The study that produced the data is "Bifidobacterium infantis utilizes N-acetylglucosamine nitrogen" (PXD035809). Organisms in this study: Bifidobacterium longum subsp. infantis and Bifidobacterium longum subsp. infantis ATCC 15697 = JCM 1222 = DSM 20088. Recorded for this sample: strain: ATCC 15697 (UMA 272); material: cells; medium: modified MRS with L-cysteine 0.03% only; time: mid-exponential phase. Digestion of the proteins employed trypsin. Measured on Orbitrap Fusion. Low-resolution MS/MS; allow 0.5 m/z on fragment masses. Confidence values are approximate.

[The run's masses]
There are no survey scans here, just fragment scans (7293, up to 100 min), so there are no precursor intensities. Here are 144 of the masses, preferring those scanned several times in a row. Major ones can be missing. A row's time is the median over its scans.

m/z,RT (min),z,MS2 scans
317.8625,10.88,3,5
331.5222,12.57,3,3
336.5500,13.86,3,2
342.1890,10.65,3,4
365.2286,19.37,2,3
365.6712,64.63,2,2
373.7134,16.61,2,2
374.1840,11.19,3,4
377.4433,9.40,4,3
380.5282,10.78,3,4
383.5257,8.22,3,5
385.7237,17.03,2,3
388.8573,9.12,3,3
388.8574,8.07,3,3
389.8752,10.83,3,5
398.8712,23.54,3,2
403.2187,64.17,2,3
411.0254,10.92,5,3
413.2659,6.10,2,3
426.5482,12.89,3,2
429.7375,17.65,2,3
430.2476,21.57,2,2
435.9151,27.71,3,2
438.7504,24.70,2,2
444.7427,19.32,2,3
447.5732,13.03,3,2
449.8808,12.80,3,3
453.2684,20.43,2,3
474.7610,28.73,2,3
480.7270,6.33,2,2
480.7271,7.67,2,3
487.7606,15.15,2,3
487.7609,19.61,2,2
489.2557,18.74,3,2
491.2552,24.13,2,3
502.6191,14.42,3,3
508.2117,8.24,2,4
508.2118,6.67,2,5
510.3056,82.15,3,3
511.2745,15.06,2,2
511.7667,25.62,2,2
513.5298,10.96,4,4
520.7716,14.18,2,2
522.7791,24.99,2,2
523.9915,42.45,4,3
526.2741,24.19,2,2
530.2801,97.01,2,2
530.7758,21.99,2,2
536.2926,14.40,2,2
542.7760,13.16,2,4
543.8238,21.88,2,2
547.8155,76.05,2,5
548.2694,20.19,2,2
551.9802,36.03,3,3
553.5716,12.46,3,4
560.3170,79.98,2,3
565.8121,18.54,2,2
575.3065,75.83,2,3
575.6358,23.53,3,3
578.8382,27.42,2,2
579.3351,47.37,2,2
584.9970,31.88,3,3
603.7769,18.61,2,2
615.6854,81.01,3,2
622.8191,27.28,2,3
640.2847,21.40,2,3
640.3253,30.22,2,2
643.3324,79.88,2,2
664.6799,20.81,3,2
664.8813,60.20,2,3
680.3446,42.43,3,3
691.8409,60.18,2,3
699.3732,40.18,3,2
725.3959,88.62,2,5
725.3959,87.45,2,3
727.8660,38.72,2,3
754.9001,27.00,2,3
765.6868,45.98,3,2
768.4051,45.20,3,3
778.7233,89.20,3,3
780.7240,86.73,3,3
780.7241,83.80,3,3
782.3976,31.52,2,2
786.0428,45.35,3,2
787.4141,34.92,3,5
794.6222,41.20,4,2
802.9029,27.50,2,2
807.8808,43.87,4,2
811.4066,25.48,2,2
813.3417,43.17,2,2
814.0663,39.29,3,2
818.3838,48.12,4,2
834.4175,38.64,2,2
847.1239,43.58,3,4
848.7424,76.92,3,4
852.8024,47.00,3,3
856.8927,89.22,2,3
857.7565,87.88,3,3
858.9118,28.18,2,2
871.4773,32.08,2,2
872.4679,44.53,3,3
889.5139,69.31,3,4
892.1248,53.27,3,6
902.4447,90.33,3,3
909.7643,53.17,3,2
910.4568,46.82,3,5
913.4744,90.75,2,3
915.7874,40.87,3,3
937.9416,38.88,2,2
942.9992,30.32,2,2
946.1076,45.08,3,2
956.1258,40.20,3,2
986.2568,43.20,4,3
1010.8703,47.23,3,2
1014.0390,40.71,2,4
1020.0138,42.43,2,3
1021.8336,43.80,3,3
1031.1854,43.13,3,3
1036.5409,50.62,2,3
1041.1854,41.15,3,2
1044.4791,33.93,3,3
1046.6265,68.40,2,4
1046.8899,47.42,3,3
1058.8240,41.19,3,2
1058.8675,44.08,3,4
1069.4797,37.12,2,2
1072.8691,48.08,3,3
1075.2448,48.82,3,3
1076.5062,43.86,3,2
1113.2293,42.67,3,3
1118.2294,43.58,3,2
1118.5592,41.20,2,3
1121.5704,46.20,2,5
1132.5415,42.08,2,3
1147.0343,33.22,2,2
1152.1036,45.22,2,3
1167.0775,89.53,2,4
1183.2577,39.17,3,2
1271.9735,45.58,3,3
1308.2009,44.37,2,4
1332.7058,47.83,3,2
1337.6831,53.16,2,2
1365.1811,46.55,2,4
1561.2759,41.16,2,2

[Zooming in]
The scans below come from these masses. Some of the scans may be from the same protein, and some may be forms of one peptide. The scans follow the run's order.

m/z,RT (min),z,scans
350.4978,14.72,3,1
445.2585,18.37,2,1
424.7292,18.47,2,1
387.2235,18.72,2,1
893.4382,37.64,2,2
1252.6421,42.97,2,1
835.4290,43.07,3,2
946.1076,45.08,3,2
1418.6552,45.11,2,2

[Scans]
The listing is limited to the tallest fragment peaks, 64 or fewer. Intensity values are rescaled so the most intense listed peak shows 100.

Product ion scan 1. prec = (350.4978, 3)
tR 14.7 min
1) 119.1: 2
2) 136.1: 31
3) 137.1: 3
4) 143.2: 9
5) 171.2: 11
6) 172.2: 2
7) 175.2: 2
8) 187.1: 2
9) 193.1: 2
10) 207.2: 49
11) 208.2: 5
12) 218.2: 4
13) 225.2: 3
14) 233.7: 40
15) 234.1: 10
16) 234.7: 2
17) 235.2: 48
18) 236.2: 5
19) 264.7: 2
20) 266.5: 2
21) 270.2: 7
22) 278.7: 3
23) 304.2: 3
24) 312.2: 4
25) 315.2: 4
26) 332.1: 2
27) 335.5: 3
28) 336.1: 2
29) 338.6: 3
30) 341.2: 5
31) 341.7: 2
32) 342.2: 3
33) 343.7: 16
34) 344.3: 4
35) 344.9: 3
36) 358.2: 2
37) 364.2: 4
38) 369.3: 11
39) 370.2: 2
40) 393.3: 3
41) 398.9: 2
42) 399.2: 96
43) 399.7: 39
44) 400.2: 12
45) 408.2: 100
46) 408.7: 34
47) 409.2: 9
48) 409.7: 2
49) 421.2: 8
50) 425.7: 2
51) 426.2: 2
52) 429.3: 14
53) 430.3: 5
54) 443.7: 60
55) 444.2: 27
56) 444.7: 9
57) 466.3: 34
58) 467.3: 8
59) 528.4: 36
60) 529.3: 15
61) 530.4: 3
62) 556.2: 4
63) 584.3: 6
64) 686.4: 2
Peptide matches:
- YAEGYPGHR (secure, 99%)
Explained peaks: 136.1 = imm(Y) | 175.2 = y1 | 207.2 = a2 | 233.7 = y4 2+ | 235.2 = b2 | 312.2 = y2 | 315.2 = y5 2+ | 343.7 = y6 2+ | 364.2 = b3 | 369.3 = y3 | 370.2 = y3 iso1 | 408.2 = y7 2+ | 421.2 = b4 | 429.3 = b8-H2O 2+ | 443.7 = y8 2+ | 466.3 = y4 | 467.3 = y4 iso1 | 584.3 = b5 | 686.4 = y6

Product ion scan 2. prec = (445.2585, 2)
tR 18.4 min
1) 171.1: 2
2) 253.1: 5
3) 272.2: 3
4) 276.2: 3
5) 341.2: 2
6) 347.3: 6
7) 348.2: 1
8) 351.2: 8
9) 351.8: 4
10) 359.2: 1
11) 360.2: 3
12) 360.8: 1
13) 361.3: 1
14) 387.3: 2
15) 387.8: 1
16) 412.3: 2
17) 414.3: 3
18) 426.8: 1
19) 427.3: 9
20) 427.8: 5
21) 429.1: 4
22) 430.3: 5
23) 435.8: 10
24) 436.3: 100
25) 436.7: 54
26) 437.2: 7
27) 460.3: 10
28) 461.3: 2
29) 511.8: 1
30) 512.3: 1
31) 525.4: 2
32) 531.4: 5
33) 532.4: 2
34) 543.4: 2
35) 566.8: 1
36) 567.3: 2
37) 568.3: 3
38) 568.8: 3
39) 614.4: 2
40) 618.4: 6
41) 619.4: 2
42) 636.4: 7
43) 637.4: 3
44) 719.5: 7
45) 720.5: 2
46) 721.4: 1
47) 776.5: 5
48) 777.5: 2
Peptide matches:
- IGTSALATR (secure, 99%)
Explained peaks: 171.1 = b2 | 272.2 = b3 | 276.2 = y2 | 347.3 = y3 | 351.2 = y7-H2O 2+ | 359.2 = b4 | 360.2 = y7 2+ | 412.3 = b5-H2O | 430.3 = b5 | 436.3 = parent-H2O 2+ | 460.3 = y4 | 461.3 = y4 iso1 | 525.4 = b6-H2O | 531.4 = y5 | 532.4 = y5 iso1 | 543.4 = b6 | 614.4 = b7 | 618.4 = y6 | 619.4 = y6 iso1 | 719.5 = y7 | 720.5 = y7 iso1 | 776.5 = y8 | 777.5 = y8 iso1

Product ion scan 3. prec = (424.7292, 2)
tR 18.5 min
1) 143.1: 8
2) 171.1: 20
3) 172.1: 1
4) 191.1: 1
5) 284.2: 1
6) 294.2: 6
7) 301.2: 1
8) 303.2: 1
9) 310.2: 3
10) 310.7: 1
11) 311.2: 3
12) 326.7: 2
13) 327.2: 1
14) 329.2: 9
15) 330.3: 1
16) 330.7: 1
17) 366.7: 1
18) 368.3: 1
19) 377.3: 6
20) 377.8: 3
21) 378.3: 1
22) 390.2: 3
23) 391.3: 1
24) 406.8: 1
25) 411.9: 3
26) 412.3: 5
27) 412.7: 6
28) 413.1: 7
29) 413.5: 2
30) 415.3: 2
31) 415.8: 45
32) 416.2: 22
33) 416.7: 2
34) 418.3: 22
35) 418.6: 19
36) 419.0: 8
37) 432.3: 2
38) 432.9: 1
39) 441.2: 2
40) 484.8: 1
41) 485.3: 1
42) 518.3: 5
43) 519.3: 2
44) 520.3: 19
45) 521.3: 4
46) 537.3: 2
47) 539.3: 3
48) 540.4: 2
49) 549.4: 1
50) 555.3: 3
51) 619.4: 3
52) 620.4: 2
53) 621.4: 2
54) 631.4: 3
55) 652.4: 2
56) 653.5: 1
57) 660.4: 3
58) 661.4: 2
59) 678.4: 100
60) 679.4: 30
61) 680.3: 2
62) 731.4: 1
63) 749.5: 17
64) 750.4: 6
Peptide matches:
- VAGTPEFK (secure, 99%)
Explained peaks: 143.1 = a2 | 171.1 = b2 | 294.2 = y2 | 329.2 = b4 | 415.8 = parent-H2O 2+ | 520.3 = y4 | 521.3 = y4 iso1 | 537.3 = b6-H2O | 555.3 = b6 | 621.4 = y5 | 660.4 = y6-H2O | 678.4 = y6 | 679.4 = y6 iso1 | 749.5 = y7 | 750.4 = y7 iso1

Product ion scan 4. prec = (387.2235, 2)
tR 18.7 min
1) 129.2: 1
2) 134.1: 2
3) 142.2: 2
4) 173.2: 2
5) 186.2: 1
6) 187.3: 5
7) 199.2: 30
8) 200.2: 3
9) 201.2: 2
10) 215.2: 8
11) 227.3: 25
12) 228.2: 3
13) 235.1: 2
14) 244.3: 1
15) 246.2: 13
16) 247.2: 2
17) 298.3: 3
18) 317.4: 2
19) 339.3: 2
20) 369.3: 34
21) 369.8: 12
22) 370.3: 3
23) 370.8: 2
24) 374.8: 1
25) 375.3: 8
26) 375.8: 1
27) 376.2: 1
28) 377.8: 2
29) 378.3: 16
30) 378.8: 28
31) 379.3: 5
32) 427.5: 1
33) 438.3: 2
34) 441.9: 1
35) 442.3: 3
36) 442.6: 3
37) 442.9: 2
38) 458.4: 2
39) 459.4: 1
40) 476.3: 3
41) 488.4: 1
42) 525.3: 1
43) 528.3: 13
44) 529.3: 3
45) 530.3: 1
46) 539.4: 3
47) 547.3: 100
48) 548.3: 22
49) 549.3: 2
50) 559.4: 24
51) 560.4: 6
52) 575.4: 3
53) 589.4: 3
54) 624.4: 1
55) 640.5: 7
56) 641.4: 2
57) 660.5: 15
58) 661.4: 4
Peptide matches:
- LLADDVK (uncertain, 55%)
- another sequence or form (uncertain, 45%)
Explained peaks: 199.2 = a2 | 227.3 = b2 | 246.2 = y2 | 298.3 = b3 | 378.3 = parent-H2O 2+ | 476.3 = y4 | 528.3 = b5 | 547.3 = y5 | 548.3 = y5 iso1 | 660.5 = y6 | 661.4 = y6 iso1

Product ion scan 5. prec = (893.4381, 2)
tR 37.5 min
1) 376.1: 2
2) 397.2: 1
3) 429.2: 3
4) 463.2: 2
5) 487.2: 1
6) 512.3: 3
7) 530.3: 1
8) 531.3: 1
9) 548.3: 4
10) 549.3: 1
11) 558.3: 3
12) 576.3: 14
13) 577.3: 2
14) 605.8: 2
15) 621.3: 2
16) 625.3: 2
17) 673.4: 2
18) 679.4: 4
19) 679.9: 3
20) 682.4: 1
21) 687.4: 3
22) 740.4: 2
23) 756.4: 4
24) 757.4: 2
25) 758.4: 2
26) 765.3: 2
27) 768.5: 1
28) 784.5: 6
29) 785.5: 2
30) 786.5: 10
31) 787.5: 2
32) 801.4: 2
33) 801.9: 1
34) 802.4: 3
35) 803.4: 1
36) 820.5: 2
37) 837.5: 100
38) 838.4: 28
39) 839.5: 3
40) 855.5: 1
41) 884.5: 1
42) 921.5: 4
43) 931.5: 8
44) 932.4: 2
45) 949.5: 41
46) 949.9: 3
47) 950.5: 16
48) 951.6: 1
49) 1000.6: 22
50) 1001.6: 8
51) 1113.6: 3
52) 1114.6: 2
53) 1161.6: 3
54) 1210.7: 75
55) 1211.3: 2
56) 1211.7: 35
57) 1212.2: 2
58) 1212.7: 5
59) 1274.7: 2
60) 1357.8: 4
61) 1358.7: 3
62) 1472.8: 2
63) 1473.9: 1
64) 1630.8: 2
Peptide matches:
- LAEDFPLYPDLDQIH (secure, 99%)
Explained peaks: 397.2 = y3 | 429.2 = b4 | 512.3 = y4 | 548.3 = a5 | 558.3 = b5-H2O | 576.3 = b5 | 577.3 = b5 iso1 | 625.3 = y5 | 673.4 = b6 | 679.4 = y11 2+ | 740.4 = y6 | 758.4 = a7 | 768.5 = b7-H2O | 786.5 = b7 | 787.5 = b7 iso1 | 801.4 = y13 2+ | 820.5 = y7-NH3 | 837.5 = y7 | 838.4 = y7 iso1 | 921.5 = a8 | 931.5 = b8-H2O | 932.4 = b8-H2O iso1 | 949.5 = b8 | 1000.6 = y8 | 1001.6 = y8 iso1 | 1113.6 = y9 | 1114.6 = y9 iso1 | 1161.6 = b10 | 1210.7 = y10 | 1274.7 = b11 | 1357.8 = y11 | 1358.7 = y11 iso1 | 1472.8 = y12 | 1473.9 = y12 iso1 | 1630.8 = b14

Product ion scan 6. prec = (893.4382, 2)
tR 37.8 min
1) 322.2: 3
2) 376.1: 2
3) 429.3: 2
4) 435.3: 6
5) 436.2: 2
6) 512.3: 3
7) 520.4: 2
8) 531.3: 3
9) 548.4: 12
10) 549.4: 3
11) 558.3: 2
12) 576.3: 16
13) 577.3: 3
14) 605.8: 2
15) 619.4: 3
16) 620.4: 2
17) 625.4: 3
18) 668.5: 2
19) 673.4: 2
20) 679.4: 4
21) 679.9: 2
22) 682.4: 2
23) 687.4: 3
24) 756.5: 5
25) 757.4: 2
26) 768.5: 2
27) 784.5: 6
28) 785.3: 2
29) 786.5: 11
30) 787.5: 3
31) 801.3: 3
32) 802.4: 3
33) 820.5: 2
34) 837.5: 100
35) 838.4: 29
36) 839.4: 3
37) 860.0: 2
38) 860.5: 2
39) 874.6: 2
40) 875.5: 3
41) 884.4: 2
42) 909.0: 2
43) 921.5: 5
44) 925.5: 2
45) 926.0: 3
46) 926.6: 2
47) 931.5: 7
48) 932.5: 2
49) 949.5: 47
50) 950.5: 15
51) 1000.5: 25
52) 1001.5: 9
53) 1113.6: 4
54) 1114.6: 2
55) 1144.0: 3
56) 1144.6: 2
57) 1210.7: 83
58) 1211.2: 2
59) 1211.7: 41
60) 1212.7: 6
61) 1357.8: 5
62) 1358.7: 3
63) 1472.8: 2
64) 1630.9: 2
Same precursor as scan 5 and at about the same time. Shared peaks include that scan's y4, y5, y7, y8, y9, y10, y11 and y11 2+.
Peptide matches:
- LAEDFPLYPDLDQIH (secure, 99%)
Explained peaks: 429.3 = b4 | 512.3 = y4 | 548.4 = a5 | 558.3 = b5-H2O | 576.3 = b5 | 577.3 = b5 iso1 | 625.4 = y5 | 673.4 = b6 | 679.4 = y11 2+ | 768.5 = b7-H2O | 786.5 = b7 | 787.5 = b7 iso1 | 820.5 = y7-NH3 | 837.5 = y7 | 838.4 = y7 iso1 | 921.5 = a8 | 931.5 = b8-H2O | 949.5 = b8 | 950.5 = b8 iso1 | 1000.5 = y8 | 1001.5 = y8 iso1 | 1113.6 = y9 | 1114.6 = y9 iso1 | 1144.6 = b10-NH3 | 1210.7 = y10 | 1357.8 = y11 | 1358.7 = y11 iso1 | 1630.9 = b14

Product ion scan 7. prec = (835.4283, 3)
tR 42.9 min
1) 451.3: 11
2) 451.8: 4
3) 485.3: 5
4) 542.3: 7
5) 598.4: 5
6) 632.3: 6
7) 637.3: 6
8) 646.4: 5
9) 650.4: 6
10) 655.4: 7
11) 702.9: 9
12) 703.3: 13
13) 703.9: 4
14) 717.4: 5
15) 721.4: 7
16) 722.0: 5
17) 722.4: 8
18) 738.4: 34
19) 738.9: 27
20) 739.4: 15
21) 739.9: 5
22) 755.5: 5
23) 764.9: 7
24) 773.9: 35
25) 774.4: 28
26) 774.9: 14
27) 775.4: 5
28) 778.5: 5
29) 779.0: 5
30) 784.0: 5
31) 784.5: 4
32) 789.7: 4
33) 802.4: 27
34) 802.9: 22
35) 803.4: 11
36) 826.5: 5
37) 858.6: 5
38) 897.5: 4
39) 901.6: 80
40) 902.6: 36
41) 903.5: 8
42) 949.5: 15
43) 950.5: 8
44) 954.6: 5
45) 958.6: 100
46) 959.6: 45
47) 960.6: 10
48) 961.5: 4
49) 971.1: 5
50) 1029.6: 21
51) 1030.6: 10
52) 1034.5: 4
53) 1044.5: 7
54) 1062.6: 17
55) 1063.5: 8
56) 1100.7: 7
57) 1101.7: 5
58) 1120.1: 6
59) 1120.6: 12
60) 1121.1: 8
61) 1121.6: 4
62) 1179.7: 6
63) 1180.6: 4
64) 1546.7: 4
Peptide matches:
- EYEEVADIIGTALAAGPSADVTALK (probable, 90%)
Explained peaks: 451.3 = y9 2+ | 598.4 = y13-H2O 2+ | 632.3 = b5-H2O | 637.3 = b12-H2O 2+ | 646.4 = y6 | 650.4 = b5 | 702.9 = b13 2+ | 703.3 = b6-H2O | 717.4 = y7 | 721.4 = b6 | 722.0 = y16 2+ | 738.4 = b14 2+ | 764.9 = b15-H2O 2+ | 773.9 = b15 2+ | 778.5 = y17 2+ | 802.4 = b16 2+ | 901.6 = y9 | 902.6 = y9 iso1 | 949.5 = b8 | 950.5 = b8 iso1 | 958.6 = y10 | 959.6 = y10 iso1 | 1029.6 = y11 | 1030.6 = y11 iso1 | 1034.5 = a9 | 1044.5 = b9-H2O | 1062.6 = b9 | 1063.5 = b9 iso1 | 1100.7 = y12 | 1101.7 = y12 iso1 | 1546.7 = b15

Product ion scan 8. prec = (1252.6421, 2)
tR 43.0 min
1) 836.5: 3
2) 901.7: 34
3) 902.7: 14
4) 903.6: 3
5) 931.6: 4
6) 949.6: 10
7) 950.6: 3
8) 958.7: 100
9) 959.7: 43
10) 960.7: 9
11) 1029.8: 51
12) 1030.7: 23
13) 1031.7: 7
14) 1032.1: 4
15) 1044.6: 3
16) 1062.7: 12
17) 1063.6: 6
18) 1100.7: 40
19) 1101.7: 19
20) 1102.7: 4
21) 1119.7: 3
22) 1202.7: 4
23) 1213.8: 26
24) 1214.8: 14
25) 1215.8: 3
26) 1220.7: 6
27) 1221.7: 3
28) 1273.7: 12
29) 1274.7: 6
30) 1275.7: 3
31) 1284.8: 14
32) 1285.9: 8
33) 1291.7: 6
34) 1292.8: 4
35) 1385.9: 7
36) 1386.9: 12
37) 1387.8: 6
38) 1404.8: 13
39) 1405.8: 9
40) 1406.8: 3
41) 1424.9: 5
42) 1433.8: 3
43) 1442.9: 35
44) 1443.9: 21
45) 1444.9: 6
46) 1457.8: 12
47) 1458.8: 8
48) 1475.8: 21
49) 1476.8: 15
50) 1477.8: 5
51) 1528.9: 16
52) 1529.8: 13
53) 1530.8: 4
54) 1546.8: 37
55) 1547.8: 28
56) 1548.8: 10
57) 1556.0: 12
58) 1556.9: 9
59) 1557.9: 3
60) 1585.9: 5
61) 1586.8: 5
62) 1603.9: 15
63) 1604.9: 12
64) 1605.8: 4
Same neutral mass as scan 7, at another charge and at about the same time. Recurring here: scan 7's b8, b9, b15, y9, y10, y11 and y12.
Peptide matches:
- EYEEVADIIGTALAAGPSADVTALK (probable, 90%)
Explained peaks: 836.5 = b7 | 901.7 = y9 | 902.7 = y9 iso1 | 931.6 = b8-H2O | 949.6 = b8 | 950.6 = b8 iso1 | 958.7 = y10 | 959.7 = y10 iso1 | 1029.8 = y11 | 1030.7 = y11 iso1 | 1044.6 = b9-H2O | 1062.7 = b9 | 1063.6 = b9 iso1 | 1100.7 = y12 | 1119.7 = b10 | 1202.7 = b11-H2O | 1213.8 = y13 | 1214.8 = y13 iso1 | 1220.7 = b11 | 1221.7 = b11 iso1 | 1273.7 = b12-H2O | 1274.7 = b12-H2O iso1 | 1284.8 = y14 | 1285.9 = y14 iso1 | 1291.7 = b12 | 1292.8 = b12 iso1 | 1385.9 = y15 | 1386.9 = b13-H2O | 1387.8 = b13-H2O iso1 | 1404.8 = b13 | 1405.8 = b13 iso1 | 1424.9 = y16-H2O | 1442.9 = y16 | 1443.9 = y16 iso1 | 1457.8 = b14-H2O | 1458.8 = b14-H2O iso1 | 1475.8 = b14 | 1476.8 = b14 iso1 | 1528.9 = b15-H2O | 1529.8 = b15-H2O iso1 | 1546.8 = b15 | 1547.8 = b15 iso1 | 1556.0 = y17 | 1556.9 = y17 iso1 | 1585.9 = b16-H2O | 1586.8 = b16-H2O iso1 | 1603.9 = b16 | 1604.9 = b16 iso1

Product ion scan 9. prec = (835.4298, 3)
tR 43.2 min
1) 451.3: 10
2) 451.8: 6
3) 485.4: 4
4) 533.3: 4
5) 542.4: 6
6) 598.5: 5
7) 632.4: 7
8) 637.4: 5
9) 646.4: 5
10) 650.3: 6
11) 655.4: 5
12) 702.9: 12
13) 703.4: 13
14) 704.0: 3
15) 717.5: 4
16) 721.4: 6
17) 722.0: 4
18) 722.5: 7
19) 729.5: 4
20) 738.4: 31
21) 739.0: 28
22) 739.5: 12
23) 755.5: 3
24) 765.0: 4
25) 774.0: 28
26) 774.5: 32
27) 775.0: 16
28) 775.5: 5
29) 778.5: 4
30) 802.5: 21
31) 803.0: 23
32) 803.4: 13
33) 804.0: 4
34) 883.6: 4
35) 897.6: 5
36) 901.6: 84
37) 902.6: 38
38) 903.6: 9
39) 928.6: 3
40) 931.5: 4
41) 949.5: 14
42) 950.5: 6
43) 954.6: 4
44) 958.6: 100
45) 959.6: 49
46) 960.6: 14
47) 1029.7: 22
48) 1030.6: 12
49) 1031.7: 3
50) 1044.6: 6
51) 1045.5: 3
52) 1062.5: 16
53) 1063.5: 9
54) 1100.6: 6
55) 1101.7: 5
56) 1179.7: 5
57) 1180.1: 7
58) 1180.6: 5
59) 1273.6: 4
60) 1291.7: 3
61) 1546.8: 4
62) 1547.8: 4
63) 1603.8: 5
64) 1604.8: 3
The same neutral mass as scan 8, in a different charge state and at about the same time. The peaks in common include that scan's b9, b12, b15, b16, y9, y10, y11 and y12.
Peptide matches:
- EYEEVADIIGTALAAGPSADVTALK (secure, 99%)
Explained peaks: 451.3 = y9 2+ | 533.3 = b4-H2O | 598.5 = y13-H2O 2+ | 632.4 = b5-H2O | 637.4 = b12-H2O 2+ | 650.3 = b5 | 702.9 = b13 2+ | 717.5 = y7 | 721.4 = b6 | 722.0 = y16 2+ | 729.5 = b14-H2O 2+ | 738.4 = b14 2+ | 765.0 = b15-H2O 2+ | 774.0 = b15 2+ | 778.5 = y17 2+ | 802.5 = b16 2+ | 901.6 = y9 | 902.6 = y9 iso1 | 931.5 = b8-H2O | 949.5 = b8 | 950.5 = b8 iso1 | 958.6 = y10 | 959.6 = y10 iso1 | 1029.7 = y11 | 1030.6 = y11 iso1 | 1044.6 = b9-H2O | 1045.5 = b9-H2O iso1 | 1062.5 = b9 | 1063.5 = b9 iso1 | 1100.6 = y12 | 1273.6 = b12-H2O | 1291.7 = b12 | 1546.8 = b15 | 1547.8 = b15 iso1 | 1603.8 = b16 | 1604.8 = b16 iso1

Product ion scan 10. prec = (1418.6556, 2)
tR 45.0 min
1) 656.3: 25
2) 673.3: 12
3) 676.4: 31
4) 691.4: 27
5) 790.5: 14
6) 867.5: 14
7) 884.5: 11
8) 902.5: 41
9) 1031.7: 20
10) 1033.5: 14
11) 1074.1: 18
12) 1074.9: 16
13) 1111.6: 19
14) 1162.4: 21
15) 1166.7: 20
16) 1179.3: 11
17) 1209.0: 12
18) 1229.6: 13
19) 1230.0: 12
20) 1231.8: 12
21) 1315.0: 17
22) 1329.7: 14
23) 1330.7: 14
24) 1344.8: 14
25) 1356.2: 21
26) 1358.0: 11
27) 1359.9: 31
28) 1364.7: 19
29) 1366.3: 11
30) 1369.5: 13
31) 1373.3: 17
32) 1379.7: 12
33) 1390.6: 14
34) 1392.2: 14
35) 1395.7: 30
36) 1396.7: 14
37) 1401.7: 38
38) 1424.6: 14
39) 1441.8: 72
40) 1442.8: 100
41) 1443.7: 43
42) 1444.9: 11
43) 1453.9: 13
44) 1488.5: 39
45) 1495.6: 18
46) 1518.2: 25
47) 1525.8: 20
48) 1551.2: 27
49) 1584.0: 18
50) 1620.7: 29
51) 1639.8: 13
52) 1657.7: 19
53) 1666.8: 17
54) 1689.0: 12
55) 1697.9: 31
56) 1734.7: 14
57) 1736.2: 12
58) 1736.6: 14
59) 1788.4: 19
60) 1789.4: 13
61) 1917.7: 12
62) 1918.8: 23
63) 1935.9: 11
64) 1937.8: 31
Peptide matches:
- ATDAFNAPIC[+45.9877]ETDPEIAELLDSELGR (probable, 90%)
Explained peaks: 676.4 = y6 | 691.4 = b7 | 884.5 = b9-NH3 | 902.5 = y8 | 1031.7 = y9 | 1033.5 = b10-NH3 | 1344.8 = y12 | 1395.7 = b13 | 1396.7 = b13 iso1 | 1441.8 = y13 | 1639.8 = y15-H2O | 1734.7 = b16 | 1935.9 = y17

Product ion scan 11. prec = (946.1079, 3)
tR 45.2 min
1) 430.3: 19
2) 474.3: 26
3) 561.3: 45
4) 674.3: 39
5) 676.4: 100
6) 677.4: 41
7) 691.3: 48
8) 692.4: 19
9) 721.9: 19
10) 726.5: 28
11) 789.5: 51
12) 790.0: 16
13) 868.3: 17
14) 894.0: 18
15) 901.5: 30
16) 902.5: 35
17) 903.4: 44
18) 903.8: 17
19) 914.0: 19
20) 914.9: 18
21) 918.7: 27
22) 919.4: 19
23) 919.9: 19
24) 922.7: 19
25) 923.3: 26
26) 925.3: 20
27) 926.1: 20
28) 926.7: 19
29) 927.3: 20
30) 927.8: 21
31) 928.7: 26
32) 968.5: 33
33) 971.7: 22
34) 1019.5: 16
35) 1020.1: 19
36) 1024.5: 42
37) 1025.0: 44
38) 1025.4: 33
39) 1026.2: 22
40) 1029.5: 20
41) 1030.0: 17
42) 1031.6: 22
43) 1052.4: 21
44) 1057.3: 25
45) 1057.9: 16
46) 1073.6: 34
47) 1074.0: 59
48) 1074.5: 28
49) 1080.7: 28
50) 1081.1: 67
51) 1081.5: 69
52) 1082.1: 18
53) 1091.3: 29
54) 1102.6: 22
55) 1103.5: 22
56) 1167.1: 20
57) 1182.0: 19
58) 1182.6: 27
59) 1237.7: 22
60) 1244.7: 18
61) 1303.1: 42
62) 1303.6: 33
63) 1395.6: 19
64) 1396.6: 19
Same neutral mass as scan 10, in a different charge state and at about the same time. Shared peaks include scan 10's b7, b13, y6, y8 and y9.
Peptide matches:
- ATDAFNAPIC[+45.9877]ETDPEIAELLDSELGR (probable, 90%)
Explained peaks: 474.3 = y4 | 561.3 = y5 | 674.3 = b7-NH3 | 676.4 = y6 | 677.4 = y6 iso1 | 691.3 = b7 | 692.4 = b7 iso1 | 789.5 = y7 | 894.0 = y16 2+ | 901.5 = b9 | 902.5 = y8 | 903.4 = b17 2+ | 1024.5 = b19 2+ | 1031.6 = y9 | 1073.6 = y19 2+ | 1081.1 = b20 2+ | 1102.6 = y10 | 1182.0 = b22 2+ | 1237.7 = b23-H2O 2+ | 1303.1 = b24 2+ | 1395.6 = b13 | 1396.6 = b13 iso1

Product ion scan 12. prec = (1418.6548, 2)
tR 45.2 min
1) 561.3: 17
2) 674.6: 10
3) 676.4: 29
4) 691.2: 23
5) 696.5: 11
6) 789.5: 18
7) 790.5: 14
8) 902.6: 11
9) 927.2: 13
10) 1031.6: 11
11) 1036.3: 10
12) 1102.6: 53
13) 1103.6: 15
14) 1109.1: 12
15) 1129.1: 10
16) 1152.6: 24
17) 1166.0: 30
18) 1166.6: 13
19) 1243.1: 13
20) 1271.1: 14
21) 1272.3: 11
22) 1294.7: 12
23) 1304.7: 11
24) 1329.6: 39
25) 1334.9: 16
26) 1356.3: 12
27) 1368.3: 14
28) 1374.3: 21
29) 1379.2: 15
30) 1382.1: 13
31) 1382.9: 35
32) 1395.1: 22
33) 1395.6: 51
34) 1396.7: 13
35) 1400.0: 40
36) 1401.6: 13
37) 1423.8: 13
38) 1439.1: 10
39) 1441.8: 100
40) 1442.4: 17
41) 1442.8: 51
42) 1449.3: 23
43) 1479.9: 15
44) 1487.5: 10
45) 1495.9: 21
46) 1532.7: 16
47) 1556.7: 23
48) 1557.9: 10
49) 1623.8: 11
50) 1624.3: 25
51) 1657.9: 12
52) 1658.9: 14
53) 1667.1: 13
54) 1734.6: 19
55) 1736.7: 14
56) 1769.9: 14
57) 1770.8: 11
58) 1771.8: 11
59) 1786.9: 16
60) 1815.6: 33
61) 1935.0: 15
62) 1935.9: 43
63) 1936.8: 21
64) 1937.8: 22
Same precursor as scan 10 and at about the same time. The peaks in common include that scan's b7, b13, b16, y6, y8, y9, y13 and y17.
Peptide matches:
- ATDAFNAPIC[+45.9877]ETDPEIAELLDSELGR (probable, 90%)
Explained peaks: 561.3 = y5 | 676.4 = y6 | 691.2 = b7 | 789.5 = y7 | 902.6 = y8 | 1031.6 = y9 | 1102.6 = y10 | 1103.6 = y10 iso1 | 1109.1 = y20 2+ | 1166.0 = y21 2+ | 1382.9 = y25 2+ | 1395.6 = b13 | 1396.7 = b13 iso1 | 1423.8 = y13-H2O | 1441.8 = y13 | 1556.7 = y14 | 1557.9 = y14 iso1 | 1657.9 = y15 | 1658.9 = y15 iso1 | 1734.6 = b16 | 1769.9 = y16-NH3 | 1770.8 = y16-NH3 iso1 | 1786.9 = y16 | 1935.0 = b18 | 1935.9 = y17 | 1936.8 = y17 iso1

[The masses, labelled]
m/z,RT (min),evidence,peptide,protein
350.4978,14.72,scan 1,YAEGYPGHR,glyA
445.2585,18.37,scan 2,IGTSALATR,glyA
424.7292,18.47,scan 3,VAGTPEFK,glyA
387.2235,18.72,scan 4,LLADDVK (uncertain),"glyA, if the peptide is right"
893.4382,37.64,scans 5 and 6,LAEDFPLYPDLDQIH,glyA
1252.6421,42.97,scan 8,EYEEVADIIGTALAAGPSADVTALK,glyA
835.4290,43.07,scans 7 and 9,EYEEVADIIGTALAAGPSADVTALK,glyA
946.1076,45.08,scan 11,ATDAFNAPIC[+45.9877]ETDPEIAELLDSELGR,glyA
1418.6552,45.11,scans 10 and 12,ATDAFNAPIC[+45.9877]ETDPEIAELLDSELGR,glyA

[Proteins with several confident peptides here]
- Scans 1, 2, 3, 5, 6, 7, 8, 9, 10, 11 and 12: 6 peptides of Serine hydroxymethyltransferase (glyA, B7GTL3). These scans cover residues 10-35, 65-73, 286-293, 377-385, 391-415 and 421-435 of its 435 residues. Scan 4 may belong here too.